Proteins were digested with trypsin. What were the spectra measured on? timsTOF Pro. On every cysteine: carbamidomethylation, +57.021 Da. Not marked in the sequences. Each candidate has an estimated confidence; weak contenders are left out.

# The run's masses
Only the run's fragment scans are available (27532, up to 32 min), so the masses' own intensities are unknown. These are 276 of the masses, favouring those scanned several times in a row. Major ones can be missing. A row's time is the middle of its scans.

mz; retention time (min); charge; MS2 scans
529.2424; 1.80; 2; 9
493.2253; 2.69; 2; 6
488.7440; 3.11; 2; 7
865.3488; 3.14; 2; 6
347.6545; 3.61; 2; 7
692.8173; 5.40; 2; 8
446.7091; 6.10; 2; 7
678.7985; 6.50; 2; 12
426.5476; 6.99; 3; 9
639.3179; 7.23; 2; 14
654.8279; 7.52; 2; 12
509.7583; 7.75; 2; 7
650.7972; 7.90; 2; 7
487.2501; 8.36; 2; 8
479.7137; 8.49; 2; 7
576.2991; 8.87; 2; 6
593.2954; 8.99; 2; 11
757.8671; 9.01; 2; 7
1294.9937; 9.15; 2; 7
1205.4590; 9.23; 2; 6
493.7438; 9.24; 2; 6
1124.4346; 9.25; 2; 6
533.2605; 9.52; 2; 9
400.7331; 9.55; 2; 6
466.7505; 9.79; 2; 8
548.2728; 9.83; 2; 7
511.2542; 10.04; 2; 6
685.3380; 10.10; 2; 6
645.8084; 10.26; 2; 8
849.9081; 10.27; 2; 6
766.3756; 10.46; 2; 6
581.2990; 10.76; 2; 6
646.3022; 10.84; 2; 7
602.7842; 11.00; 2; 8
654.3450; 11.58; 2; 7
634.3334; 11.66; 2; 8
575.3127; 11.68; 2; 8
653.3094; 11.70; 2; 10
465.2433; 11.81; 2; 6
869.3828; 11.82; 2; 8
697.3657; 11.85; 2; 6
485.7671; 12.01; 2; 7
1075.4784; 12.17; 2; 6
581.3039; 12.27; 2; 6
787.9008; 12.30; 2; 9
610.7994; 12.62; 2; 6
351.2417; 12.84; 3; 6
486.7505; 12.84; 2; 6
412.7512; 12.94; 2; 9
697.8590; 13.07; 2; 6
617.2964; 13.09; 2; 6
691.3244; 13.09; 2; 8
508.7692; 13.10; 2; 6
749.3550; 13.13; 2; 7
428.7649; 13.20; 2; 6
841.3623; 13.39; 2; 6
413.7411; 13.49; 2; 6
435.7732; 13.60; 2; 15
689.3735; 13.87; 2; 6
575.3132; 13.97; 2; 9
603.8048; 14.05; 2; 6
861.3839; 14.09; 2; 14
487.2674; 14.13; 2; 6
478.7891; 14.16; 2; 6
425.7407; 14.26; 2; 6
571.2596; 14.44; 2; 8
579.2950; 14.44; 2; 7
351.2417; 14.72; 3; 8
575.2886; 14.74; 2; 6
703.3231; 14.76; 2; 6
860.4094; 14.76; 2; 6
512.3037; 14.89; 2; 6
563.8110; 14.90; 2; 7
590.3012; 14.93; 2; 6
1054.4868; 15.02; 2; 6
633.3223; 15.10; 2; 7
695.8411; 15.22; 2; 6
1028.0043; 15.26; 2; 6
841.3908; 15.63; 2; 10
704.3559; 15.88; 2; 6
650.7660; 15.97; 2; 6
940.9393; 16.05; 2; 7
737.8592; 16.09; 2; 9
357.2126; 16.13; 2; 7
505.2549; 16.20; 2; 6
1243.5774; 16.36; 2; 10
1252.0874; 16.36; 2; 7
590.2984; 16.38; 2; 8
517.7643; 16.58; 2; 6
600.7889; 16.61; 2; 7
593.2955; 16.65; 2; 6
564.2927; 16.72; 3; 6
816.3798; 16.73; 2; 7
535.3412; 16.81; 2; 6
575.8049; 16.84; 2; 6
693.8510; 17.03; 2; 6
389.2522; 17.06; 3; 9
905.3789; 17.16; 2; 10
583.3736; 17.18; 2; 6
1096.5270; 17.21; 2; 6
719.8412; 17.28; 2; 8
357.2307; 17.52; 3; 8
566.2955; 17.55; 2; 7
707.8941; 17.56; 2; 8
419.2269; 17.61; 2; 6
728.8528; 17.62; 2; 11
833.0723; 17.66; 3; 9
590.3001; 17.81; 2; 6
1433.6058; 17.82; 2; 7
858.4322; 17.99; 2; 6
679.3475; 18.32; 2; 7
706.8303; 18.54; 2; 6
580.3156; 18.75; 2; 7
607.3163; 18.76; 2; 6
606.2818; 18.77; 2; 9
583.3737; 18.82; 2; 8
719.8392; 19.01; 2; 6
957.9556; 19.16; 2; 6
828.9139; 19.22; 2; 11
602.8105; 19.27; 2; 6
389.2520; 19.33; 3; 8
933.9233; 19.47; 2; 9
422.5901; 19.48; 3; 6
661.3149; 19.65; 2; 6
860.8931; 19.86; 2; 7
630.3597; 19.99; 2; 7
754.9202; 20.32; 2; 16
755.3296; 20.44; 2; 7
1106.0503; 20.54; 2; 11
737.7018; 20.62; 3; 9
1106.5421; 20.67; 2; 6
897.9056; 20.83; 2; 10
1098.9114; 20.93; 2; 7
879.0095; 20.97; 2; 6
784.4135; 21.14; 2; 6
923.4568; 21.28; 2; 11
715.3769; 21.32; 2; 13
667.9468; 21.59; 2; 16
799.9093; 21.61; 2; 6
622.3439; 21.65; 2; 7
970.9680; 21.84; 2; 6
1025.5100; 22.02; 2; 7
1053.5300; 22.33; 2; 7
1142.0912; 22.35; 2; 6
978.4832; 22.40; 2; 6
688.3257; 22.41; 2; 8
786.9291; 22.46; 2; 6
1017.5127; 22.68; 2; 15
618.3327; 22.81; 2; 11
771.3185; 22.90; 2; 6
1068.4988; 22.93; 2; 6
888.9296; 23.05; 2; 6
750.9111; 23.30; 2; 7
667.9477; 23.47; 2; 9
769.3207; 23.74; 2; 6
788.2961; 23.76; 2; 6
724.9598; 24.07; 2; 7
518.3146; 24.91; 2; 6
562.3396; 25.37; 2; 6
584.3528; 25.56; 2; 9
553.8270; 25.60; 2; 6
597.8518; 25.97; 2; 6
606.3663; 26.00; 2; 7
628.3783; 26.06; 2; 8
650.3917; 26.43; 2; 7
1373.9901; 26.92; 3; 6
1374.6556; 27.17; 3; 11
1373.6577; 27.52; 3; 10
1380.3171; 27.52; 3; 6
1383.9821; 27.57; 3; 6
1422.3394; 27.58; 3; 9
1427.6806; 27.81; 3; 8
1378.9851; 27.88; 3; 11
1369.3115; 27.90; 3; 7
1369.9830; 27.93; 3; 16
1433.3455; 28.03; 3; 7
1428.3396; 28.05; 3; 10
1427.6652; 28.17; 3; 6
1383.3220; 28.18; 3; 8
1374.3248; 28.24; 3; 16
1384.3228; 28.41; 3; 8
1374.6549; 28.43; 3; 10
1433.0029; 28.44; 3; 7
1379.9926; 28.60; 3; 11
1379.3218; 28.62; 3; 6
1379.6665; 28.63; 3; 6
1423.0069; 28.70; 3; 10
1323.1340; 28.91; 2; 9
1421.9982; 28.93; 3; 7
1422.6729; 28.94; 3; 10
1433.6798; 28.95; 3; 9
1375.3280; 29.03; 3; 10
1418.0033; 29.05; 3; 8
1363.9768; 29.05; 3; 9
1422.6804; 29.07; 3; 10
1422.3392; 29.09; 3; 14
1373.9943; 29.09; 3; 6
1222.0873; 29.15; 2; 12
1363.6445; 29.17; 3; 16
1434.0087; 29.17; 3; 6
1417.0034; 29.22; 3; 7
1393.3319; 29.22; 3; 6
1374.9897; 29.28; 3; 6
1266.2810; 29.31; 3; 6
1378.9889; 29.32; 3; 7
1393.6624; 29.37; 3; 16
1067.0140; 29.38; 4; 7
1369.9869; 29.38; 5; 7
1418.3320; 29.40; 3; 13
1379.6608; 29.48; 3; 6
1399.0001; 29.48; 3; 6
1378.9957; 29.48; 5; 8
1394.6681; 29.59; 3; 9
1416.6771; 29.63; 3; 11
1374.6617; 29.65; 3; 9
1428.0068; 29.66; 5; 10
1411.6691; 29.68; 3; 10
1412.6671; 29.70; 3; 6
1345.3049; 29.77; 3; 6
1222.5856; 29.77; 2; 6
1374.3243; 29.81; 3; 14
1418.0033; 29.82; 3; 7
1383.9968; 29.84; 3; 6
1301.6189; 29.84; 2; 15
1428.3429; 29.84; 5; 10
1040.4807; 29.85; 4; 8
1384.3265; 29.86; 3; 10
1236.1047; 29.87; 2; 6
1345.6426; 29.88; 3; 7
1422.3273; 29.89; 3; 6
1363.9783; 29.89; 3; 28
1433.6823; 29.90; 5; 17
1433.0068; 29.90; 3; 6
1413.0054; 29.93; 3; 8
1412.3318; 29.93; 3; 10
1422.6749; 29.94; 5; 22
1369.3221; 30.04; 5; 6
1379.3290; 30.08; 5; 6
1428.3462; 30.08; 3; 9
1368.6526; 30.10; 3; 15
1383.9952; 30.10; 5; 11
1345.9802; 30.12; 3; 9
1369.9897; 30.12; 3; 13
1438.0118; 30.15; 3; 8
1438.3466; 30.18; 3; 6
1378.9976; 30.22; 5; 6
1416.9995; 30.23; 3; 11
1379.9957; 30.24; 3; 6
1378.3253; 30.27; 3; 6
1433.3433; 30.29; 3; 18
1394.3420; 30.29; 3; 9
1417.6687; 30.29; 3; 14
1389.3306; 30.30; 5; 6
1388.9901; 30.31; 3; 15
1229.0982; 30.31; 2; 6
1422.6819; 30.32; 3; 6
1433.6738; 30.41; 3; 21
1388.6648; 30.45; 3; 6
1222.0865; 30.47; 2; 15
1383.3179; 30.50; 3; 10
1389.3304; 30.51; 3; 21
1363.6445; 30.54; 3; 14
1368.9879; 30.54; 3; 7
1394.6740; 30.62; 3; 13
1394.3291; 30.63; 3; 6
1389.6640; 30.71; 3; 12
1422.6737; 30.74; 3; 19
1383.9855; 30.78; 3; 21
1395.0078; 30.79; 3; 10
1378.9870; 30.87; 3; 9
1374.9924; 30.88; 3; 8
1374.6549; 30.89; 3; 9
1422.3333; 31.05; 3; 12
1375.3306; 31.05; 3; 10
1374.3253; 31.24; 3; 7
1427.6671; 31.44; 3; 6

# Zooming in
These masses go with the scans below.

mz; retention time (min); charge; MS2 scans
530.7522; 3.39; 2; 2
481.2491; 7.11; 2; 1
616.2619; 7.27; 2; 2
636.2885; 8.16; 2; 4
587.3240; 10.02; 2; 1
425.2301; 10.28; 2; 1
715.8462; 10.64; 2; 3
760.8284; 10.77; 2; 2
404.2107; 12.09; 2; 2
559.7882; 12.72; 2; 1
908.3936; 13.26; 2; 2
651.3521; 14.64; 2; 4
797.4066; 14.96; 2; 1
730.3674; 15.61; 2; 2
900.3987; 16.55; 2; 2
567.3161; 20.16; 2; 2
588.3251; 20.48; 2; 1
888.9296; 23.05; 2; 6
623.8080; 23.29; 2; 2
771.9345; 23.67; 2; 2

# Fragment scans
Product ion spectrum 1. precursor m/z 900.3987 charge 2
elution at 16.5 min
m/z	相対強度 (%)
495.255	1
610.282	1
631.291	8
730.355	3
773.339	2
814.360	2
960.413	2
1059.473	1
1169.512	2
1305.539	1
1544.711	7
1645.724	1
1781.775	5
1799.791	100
Peptide matches: {"PGTPAADMVDDVPEEEK": "probable, 90%"}
Fragment matches:
ion	m/z
b6	495.255
b7	610.282
y5	631.291
y6	730.355
y15-18^2+	814.360
y8	960.413
y9	1059.473
b12	1169.512
y11	1305.539
y15	1645.724
precursor	1799.791

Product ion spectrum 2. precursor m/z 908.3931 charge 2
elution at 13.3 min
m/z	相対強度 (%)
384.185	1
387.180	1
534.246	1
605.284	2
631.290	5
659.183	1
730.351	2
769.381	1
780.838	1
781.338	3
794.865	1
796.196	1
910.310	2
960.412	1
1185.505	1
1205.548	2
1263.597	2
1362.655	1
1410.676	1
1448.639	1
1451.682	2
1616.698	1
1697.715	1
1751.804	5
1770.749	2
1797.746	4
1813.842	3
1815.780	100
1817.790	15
Against scan 1, this peptide measures about 15.99 Da heavier. The peaks in common include that scan's y5 and y8. Shifted by that mass: scan 1's b12 to 1185.505.
Peptide matches: {"PGTPAADM(ox)VDDVPEEEK": "probable, 90%"}
Fragment matches:
ion	m/z
y5	631.290
y14^2+	780.838
y8	960.412
b12	1185.505
precursor	1815.780

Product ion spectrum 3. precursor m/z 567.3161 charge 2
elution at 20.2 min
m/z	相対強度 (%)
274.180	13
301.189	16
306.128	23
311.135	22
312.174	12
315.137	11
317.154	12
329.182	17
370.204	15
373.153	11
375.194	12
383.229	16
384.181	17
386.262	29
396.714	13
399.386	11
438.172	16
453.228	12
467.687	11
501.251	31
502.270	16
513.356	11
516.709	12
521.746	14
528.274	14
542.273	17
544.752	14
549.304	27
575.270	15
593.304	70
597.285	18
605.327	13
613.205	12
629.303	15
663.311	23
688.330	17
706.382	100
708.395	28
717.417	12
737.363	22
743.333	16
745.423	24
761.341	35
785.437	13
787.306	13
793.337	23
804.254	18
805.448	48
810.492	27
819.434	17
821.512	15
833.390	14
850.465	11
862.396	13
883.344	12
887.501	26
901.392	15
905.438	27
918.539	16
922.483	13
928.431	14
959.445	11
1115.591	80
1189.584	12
Peptide matches: {"QSLVLFAAER": "confident, 99%"}
Fragment matches:
ion	m/z
a3	301.189
b3	329.182
y3	375.194
y5	593.304
y6	706.382
y7	805.448
y8	918.539

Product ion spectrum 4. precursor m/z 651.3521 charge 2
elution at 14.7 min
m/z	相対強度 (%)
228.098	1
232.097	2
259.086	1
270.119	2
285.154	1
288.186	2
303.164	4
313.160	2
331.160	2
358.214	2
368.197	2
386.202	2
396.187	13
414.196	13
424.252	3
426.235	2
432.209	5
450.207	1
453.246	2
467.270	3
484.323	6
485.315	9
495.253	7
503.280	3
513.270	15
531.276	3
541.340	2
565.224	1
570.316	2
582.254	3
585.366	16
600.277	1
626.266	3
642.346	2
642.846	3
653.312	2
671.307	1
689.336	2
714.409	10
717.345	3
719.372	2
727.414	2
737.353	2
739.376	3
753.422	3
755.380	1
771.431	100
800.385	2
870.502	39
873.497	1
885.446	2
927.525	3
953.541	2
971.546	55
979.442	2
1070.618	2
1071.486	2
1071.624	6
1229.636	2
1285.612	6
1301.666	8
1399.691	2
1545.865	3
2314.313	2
Peptide matches: {"SGSVTVGETPVIR": "confident, 99%"}
Fragment matches:
ion	m/z
b3	232.097
a4	303.164
b4	331.160
b5-18	414.196
b5	432.209
y4	484.323
a6	503.280
b6-18	513.270
b6	531.276
y11-18^2+	570.316
y5	585.366
precursor-18^2+	642.346
precursor-17^2+	642.846
y6	714.409
b8	717.345
y7-18	753.422
y7	771.431
b9-18	800.385
y8	870.502
y9-18	953.541
y9	971.546
y10	1070.618

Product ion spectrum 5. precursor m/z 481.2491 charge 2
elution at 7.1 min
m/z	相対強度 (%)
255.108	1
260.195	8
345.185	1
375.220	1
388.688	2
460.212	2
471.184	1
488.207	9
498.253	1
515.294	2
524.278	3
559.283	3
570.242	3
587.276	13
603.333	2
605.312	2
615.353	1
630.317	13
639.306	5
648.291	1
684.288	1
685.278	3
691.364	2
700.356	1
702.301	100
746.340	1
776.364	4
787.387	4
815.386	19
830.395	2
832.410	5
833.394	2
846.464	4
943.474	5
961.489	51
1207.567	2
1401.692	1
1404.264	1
Peptide matches: {"DRSEVDLK": "confident, 99%"}
Fragment matches:
ion	m/z
b2-17	255.108
y2	260.195
y3	375.220
a4	460.212
b4-17	471.184
b4	488.207
a5	559.283
b5	587.276
y5	603.333
b6-18	684.288
b6-17	685.278
b6	702.301
a7	787.387
b7	815.386
y7	846.464
precursor	961.489

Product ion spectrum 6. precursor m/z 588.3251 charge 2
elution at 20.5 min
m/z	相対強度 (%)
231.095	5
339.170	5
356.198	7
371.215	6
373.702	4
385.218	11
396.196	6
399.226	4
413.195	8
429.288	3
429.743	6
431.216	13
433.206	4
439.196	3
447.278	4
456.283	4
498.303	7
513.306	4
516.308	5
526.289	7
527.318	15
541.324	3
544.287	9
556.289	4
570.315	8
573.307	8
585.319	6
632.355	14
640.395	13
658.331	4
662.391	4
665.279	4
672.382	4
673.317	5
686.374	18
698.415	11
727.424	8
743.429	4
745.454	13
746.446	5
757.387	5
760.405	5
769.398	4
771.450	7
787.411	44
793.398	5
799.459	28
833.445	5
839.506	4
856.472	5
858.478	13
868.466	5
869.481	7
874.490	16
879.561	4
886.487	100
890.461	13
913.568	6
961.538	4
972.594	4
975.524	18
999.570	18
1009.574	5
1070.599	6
Peptide matches: {"SLTEIKDVLAS": "confident, 99%"}
Fragment matches:
ion	m/z
internal TE	231.095
b4-18	413.195
b4	431.216
b5-18	526.289
b5	544.287
y6	632.355
b6	672.382
y7-18	727.424
y7	745.454
b7-18	769.398
b7	787.411
y8-18	856.472
b8-18	868.466
y8	874.490
b8	886.487
y9	975.524
b9	999.570
b10	1070.599

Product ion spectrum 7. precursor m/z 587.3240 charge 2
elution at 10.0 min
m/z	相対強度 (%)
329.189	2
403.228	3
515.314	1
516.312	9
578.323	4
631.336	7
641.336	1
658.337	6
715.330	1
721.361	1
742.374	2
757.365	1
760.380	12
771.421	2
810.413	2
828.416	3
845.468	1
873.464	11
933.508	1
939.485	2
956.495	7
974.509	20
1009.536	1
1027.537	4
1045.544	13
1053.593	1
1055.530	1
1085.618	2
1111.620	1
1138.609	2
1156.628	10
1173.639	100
Peptide matches: {"KATLEDLGQAK": "confident, 99%"}
Fragment matches:
ion	m/z
y4	403.228
y5	516.312
precursor-18^2+	578.323
y6	631.336
b6	658.337
y7-18	742.374
y7	760.380
b7	771.421
y8	873.464
b9	956.495
y9	974.509
b10	1027.537
y10	1045.544
precursor	1173.639

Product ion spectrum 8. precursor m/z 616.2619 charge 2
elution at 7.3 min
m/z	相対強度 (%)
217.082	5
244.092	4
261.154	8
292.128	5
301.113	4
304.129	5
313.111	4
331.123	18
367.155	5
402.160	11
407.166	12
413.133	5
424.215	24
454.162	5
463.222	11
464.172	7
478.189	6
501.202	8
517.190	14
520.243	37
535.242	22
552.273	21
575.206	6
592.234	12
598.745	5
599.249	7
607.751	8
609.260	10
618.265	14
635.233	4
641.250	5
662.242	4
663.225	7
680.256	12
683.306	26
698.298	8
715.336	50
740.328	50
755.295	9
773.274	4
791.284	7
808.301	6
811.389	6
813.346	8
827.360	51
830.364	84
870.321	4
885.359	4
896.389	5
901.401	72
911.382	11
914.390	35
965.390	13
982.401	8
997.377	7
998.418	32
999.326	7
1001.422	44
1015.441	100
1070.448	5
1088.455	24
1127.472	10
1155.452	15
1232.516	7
Peptide matches: {"SENADYQYNK": "confident, 99%"}
Fragment matches:
ion	m/z
b2	217.082
internal EN	244.092
y2	261.154
internal YQ	292.128
internal NAD	301.113
b3-18	313.111
b3	331.123
b4	402.160
y3	424.215
internal NADY	464.172
internal ADYQ	478.189
b5	517.190
y4	552.273
precursor-17^2+	607.751
b6-18	662.242
b6-17	663.225
y5	715.336
b7-17	791.284
b7	808.301
y6	830.364
y7	901.401
y8-17	998.418
y8	1015.441

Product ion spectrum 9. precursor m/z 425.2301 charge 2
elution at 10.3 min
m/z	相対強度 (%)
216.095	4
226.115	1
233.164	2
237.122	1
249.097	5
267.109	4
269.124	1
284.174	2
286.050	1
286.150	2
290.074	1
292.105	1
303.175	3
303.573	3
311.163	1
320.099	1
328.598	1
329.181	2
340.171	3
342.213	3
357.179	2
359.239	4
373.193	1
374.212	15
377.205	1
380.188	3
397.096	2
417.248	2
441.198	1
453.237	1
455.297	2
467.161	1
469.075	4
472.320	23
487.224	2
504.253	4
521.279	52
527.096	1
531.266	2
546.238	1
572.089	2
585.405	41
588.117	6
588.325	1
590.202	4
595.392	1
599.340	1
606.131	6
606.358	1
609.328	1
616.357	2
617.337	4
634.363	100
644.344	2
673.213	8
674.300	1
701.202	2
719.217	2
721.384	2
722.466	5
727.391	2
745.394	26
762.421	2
Peptide matches: {"SQLFAQR": "probable, 95%"}
Fragment matches:
ion	m/z
b2	216.095
y2-17	286.150
y2	303.175
b3	329.181
y3	374.212
y4-17	504.253
y4	521.279
y5-17	617.337
y5	634.363
y6-17	745.394
y6	762.421

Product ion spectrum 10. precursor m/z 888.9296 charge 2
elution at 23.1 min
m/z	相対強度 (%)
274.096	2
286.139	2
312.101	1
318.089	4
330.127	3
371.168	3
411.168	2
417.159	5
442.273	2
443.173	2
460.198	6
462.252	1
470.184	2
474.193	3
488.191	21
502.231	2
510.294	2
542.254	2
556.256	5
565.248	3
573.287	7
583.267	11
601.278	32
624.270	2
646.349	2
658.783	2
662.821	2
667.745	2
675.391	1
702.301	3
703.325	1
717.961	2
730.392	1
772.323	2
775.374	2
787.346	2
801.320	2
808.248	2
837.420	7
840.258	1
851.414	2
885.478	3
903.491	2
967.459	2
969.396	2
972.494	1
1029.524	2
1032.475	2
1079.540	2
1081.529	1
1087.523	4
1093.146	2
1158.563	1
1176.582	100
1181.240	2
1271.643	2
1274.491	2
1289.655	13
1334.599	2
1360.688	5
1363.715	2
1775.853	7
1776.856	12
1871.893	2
Peptide matches: {"SDDVALPLEFTDAAANK": "probable, 90%"}
Fragment matches:
ion	m/z
internal DVA	286.139
b3	318.089
internal DDV	330.127
b4	417.159
a5	460.198
b5-18	470.184
b5	488.191
a6	573.287
b6-18	583.267
b6	601.278
internal PLEFTD	703.325
y14^2+	730.392
y8	837.420
y10	1079.540
b10	1087.523
y11-18	1158.563
y11	1176.582
y12-18	1271.643
y12	1289.655
y13	1360.688
precursor	1776.856

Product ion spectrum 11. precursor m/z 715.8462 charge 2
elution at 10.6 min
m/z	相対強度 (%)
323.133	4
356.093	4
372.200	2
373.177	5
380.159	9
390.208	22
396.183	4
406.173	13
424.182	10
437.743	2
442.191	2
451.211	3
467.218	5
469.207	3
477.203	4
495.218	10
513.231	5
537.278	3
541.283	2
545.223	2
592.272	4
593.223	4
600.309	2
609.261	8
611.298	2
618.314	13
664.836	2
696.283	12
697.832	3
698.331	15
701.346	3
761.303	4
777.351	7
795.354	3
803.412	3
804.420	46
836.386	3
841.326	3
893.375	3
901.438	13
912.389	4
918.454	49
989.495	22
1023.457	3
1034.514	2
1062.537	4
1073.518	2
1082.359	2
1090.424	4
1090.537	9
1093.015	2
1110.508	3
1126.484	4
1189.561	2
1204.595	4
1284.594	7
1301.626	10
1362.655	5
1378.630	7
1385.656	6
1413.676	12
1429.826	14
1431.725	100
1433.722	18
Peptide matches: {"EPNTANSVDISQR": "confident, 99%"}
Fragment matches:
ion	m/z
b3-18	323.133
y3-18	372.200
y3-17	373.177
y3	390.208
b4-18	424.182
b4	442.191
y8-17^2+	451.211
b5-18	495.218
b5	513.231
y5-18	600.309
b6-18	609.261
y5	618.314
b7-18	696.283
b8-18	795.354
y7	804.420
y8-17	901.438
y8	918.454
y9	989.495
b10-18	1023.457
y10-17	1073.518
y10	1090.537
b11-18	1110.508
y11	1204.595
y12-17	1284.594
y12	1301.626

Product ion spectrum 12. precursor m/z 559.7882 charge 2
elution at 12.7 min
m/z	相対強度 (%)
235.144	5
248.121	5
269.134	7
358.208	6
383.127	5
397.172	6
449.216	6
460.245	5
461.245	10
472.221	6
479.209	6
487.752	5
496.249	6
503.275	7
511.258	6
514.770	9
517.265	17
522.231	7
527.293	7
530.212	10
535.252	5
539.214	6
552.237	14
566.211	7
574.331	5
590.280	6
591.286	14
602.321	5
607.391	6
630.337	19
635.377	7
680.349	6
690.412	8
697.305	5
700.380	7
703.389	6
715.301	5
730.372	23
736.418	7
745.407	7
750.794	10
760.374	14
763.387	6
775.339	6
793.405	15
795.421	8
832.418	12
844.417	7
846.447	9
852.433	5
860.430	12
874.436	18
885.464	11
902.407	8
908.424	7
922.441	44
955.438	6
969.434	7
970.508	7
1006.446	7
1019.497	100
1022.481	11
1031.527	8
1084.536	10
Peptide matches: {"VPEYLSPGEK": "confident, 99%"}
Fragment matches:
ion	m/z
y5	517.265
internal PEYLS	590.280
b5	602.321
y6	630.337
y7	793.405
y8	922.441
y9	1019.497

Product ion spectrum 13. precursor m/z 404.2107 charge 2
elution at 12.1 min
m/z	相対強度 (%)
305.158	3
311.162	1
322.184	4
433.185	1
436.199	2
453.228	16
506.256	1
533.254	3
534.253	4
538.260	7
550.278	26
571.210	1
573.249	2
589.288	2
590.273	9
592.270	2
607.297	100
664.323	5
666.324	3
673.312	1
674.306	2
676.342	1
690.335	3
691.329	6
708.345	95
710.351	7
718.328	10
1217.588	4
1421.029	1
Peptide matches: {"VTGPMFR": "confident, 99%"}
Fragment matches:
ion	m/z
y2-17	305.158
y2	322.184
internal GPMF	433.185
y3-17	436.199
y3	453.228
y4-17	533.254
y4	550.278
y5-17	590.273
y5	607.297
y6-18	690.335
y6	708.345

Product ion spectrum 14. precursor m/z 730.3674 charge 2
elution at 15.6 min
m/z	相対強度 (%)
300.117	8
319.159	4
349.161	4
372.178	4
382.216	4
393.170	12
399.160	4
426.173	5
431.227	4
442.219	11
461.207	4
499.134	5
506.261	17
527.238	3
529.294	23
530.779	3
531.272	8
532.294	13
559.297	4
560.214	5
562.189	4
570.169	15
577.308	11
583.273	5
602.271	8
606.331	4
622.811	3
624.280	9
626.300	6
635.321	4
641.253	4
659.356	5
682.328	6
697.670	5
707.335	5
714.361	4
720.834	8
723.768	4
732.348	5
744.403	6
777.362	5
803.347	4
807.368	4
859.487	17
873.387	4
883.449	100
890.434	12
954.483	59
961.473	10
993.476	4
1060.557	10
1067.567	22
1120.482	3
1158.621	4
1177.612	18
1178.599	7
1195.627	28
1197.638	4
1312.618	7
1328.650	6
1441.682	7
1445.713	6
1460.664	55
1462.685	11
Peptide matches: {"TYQIAPEQPLGDK": "confident, 99%"}
Fragment matches:
ion	m/z
y3	319.159
b3	393.170
b4	506.261
y5	529.294
y8	883.449
y9	954.483
y10	1067.567
y11-18	1177.612
y11-17	1178.599
y11	1195.627

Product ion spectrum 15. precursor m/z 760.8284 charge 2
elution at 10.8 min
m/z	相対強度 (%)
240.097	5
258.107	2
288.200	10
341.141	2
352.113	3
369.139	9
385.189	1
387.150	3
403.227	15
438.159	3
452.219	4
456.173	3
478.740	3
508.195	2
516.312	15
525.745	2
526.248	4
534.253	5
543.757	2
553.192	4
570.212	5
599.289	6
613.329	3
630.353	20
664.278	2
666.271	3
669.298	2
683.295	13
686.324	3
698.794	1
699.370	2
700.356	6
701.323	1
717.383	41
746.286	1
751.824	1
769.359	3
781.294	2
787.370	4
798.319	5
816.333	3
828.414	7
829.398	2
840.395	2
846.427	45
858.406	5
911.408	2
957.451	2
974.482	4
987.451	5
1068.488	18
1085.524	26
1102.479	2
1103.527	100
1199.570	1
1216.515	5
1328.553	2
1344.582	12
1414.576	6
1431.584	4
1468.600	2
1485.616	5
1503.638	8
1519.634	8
Peptide matches: {"HSQVFSTAEDNQSA": "probable, 90%"}
Fragment matches:
ion	m/z
b7-18^2+	385.189
b4	452.219
b5	599.289
b12-17^2+	664.278
b6-17	669.298
b6	686.324
precursor-18^2+	751.824
b7-18	769.359
b7	787.370
b8-18	840.395
b8	858.406
b9	987.451
b10	1102.479
b11	1216.515
b12	1344.582
b13-17	1414.576

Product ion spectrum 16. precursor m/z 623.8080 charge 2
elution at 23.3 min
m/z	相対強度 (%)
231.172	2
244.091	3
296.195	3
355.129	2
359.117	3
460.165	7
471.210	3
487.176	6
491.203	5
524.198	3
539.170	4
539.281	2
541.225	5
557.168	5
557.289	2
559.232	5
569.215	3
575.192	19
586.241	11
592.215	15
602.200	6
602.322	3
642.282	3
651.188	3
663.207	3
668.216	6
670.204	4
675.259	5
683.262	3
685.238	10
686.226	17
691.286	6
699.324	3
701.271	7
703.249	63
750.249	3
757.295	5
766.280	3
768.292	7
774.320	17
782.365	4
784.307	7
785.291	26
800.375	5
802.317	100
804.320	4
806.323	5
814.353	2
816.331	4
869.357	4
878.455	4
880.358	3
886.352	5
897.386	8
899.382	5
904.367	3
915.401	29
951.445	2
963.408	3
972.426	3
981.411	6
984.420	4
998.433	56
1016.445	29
Peptide matches: {"TDDQDQVITVL": "confident, 99%"}
Fragment matches:
ion	m/z
y2	231.172
internal DQ	244.091
internal DDQ	359.117
b4	460.165
internal DQDQ	487.176
b5	575.192
a6	675.259
b6-18	685.238
b6-17	686.226
b6	703.249
a7	774.320
b7-18	784.307
b7-17	785.291
b7	802.317
b8-18	897.386
b8	915.401
b9-18	998.433
b9	1016.445

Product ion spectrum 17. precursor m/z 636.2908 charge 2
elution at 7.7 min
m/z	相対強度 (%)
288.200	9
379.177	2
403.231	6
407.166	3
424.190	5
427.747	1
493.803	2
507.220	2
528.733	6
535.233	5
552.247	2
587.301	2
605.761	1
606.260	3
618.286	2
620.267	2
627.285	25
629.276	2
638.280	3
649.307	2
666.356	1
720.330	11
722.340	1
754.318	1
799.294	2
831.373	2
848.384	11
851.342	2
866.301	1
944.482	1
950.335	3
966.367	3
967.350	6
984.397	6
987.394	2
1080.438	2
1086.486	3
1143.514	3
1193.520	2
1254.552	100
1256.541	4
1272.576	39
Peptide matches: {"QGTHQAMDDIR": "confident, 99%"}
Fragment matches:
ion	m/z
y2	288.200
y3	403.231
b4-17	407.166
b4	424.190
y9-17^2+	535.233
b5	552.247
b6-17	606.260
precursor-18^2+	627.285
y6	720.330
b7	754.318
y7-17	831.373
y7	848.384
b8-18	851.342
b9-18	966.367
b9-17	967.350
b10-17	1080.438
y9	1086.486
y10	1143.514

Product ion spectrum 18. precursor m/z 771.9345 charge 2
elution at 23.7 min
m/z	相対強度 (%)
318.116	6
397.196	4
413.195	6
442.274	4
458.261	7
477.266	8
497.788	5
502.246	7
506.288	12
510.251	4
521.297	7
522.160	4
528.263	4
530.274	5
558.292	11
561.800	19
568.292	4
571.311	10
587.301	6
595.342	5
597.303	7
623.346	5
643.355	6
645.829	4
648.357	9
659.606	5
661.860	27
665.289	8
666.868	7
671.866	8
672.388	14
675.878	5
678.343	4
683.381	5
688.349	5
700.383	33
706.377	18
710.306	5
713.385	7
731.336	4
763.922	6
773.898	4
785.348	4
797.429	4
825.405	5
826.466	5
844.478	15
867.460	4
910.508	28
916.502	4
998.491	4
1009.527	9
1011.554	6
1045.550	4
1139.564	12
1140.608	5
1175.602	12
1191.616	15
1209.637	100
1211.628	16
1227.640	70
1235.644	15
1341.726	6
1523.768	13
Peptide matches: {"LSEKELPLTESLAL": "confident, 99%"}
Fragment matches:
ion	m/z
b4	458.261
b9^2+	506.288
internal PLTES	528.263
b10-18^2+	561.800
b5	587.301
b12-18^2+	661.860
y12^2+	671.866
a6	672.388
b6	700.383
b13^2+	706.377
b7	797.429
b8	910.508
b9	1011.554
b10	1140.608
b11-18	1209.637
b11	1227.640

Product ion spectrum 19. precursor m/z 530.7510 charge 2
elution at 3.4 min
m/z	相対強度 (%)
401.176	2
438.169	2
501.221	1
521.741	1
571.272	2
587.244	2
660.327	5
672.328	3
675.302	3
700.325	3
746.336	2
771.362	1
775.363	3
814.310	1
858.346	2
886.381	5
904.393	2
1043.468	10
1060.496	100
Peptide matches: {"REDEGLADR": "confident, 99%"}
Fragment matches:
ion	m/z
b3	401.176
precursor-18^2+	521.741
b5	587.244
y6	660.327
a6	672.328
b6	700.325
b7	771.362
y7	775.363
b8	886.381
y8	904.393
precursor	1060.496

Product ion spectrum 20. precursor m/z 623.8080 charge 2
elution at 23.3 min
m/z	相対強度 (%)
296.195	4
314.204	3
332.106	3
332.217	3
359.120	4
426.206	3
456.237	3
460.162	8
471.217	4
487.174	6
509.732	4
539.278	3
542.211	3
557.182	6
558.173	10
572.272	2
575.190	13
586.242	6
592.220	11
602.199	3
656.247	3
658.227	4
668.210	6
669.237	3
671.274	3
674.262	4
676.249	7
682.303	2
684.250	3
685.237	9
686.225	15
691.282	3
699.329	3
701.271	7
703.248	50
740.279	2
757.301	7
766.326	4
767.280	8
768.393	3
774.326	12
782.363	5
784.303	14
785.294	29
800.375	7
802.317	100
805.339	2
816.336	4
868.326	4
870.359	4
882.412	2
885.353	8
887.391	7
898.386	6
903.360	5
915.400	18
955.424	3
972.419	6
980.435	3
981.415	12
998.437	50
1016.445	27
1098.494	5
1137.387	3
The same precursor as scan 16 and at about the same time. Shared peaks include scan 16's b4, b5, b6, b7, b8 and b9.
Peptide matches: {"TDDQDQVITVL": "confident, 99%"}
Fragment matches:
ion	m/z
y3-18	314.204
b3	332.106
y3	332.217
internal DDQ	359.120
b4	460.162
internal QDQV	471.217
internal DQDQ	487.174
b5-18	557.182
b5	575.190
b6-18	685.237
b6-17	686.225
b6	703.248
a7	774.326
b7-18	784.303
b7-17	785.294
b7	802.317
b8	915.400
b9-18	998.437
b9	1016.445
b10-17	1098.494

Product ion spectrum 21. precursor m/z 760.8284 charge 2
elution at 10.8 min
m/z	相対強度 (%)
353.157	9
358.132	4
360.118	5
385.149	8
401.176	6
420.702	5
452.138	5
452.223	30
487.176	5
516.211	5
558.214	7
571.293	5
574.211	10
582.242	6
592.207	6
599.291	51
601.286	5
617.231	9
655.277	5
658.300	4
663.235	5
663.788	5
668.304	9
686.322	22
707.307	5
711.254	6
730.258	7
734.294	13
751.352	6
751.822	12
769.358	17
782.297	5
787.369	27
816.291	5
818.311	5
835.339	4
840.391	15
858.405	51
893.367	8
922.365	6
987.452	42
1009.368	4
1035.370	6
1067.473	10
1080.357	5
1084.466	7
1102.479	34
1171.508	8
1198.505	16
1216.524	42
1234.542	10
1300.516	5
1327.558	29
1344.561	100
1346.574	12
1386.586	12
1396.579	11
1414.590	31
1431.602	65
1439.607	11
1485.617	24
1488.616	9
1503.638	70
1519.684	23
The same precursor as scan 15 and at about the same time. Shared peaks include scan 15's b5, b6, b7, b8, b9, b10, b11 and b12.
Peptide matches: {"HSQVFSTAEDNQSA": "confident, 99%"}
Fragment matches:
ion	m/z
b3	353.157
internal DNQ	358.132
y4-18	401.176
b8-18^2+	420.702
b4	452.223
internal EDNQ	487.176
y5-18	516.211
a5	571.293
b5	599.291
b12-18^2+	663.788
b6-18	668.304
b6	686.322
b13-18^2+	707.307
y7	734.294
precursor-18^2+	751.822
b7-18	769.358
b7	787.369
y8-17	818.311
y8	835.339
b8-18	840.391
b8	858.405
y9	922.365
b9	987.452
b10-18	1084.466
b10	1102.479
b11-18	1198.505
b11	1216.524
b12-17	1327.558
b12	1344.561
b13-17	1414.590
b13	1431.602

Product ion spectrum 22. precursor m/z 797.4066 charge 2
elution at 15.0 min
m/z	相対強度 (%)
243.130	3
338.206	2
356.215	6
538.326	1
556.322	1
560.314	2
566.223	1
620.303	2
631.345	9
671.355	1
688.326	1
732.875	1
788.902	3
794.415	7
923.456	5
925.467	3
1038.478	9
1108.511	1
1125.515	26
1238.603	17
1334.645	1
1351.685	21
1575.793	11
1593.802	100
Peptide matches: {"ELLLSDEYAEQKR": "confident, 99%"}
Fragment matches:
ion	m/z
b2	243.130
b3-18	338.206
b3	356.215
b5-18	538.326
y4	560.314
y5	631.345
b6	671.355
y12^2+	732.875
precursor-17^2+	788.902
y6	794.415
y7	923.456
y8	1038.478
y9-17	1108.511
y9	1125.515
y10	1238.603
y11-17	1334.645
y11	1351.685
precursor	1593.802

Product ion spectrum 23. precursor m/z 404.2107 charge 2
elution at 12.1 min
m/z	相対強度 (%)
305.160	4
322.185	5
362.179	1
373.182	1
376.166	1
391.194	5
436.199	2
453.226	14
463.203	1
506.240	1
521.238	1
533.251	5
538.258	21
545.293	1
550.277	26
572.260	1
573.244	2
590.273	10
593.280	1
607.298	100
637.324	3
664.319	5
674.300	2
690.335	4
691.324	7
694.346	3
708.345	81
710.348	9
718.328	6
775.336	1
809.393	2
Same precursor as scan 13 and at about the same time. Recurring here: scan 13's y2, y3, y4, y5 and y6.
Peptide matches: {"VTGPMFR": "confident, 99%"}
Fragment matches:
ion	m/z
y2-17	305.160
y2	322.185
internal PMF	376.166
y3-17	436.199
y3	453.226
y4-17	533.251
y4	550.277
y5-17	590.273
y5	607.298
y6-18	690.335
y6-17	691.324
y6	708.345

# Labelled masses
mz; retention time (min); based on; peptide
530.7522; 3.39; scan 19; REDEGLADR
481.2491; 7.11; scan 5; DRSEVDLK
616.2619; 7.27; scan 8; SENADYQYNK
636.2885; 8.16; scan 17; QGTHQAMDDIR
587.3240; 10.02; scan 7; KATLEDLGQAK
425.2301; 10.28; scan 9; SQLFAQR
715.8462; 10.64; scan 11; EPNTANSVDISQR
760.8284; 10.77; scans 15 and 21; HSQVFSTAEDNQSA
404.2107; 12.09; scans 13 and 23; VTGPMFR
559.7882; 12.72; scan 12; VPEYLSPGEK
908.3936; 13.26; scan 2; PGTPAADM(ox)VDDVPEEEK
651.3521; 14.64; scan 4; SGSVTVGETPVIR
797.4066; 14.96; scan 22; ELLLSDEYAEQKR
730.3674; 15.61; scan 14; TYQIAPEQPLGDK
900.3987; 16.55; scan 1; PGTPAADMVDDVPEEEK
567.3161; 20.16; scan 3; QSLVLFAAER
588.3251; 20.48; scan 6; SLTEIKDVLAS
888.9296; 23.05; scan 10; SDDVALPLEFTDAAANK
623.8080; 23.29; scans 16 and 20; TDDQDQVITVL
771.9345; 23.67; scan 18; LSEKELPLTESLAL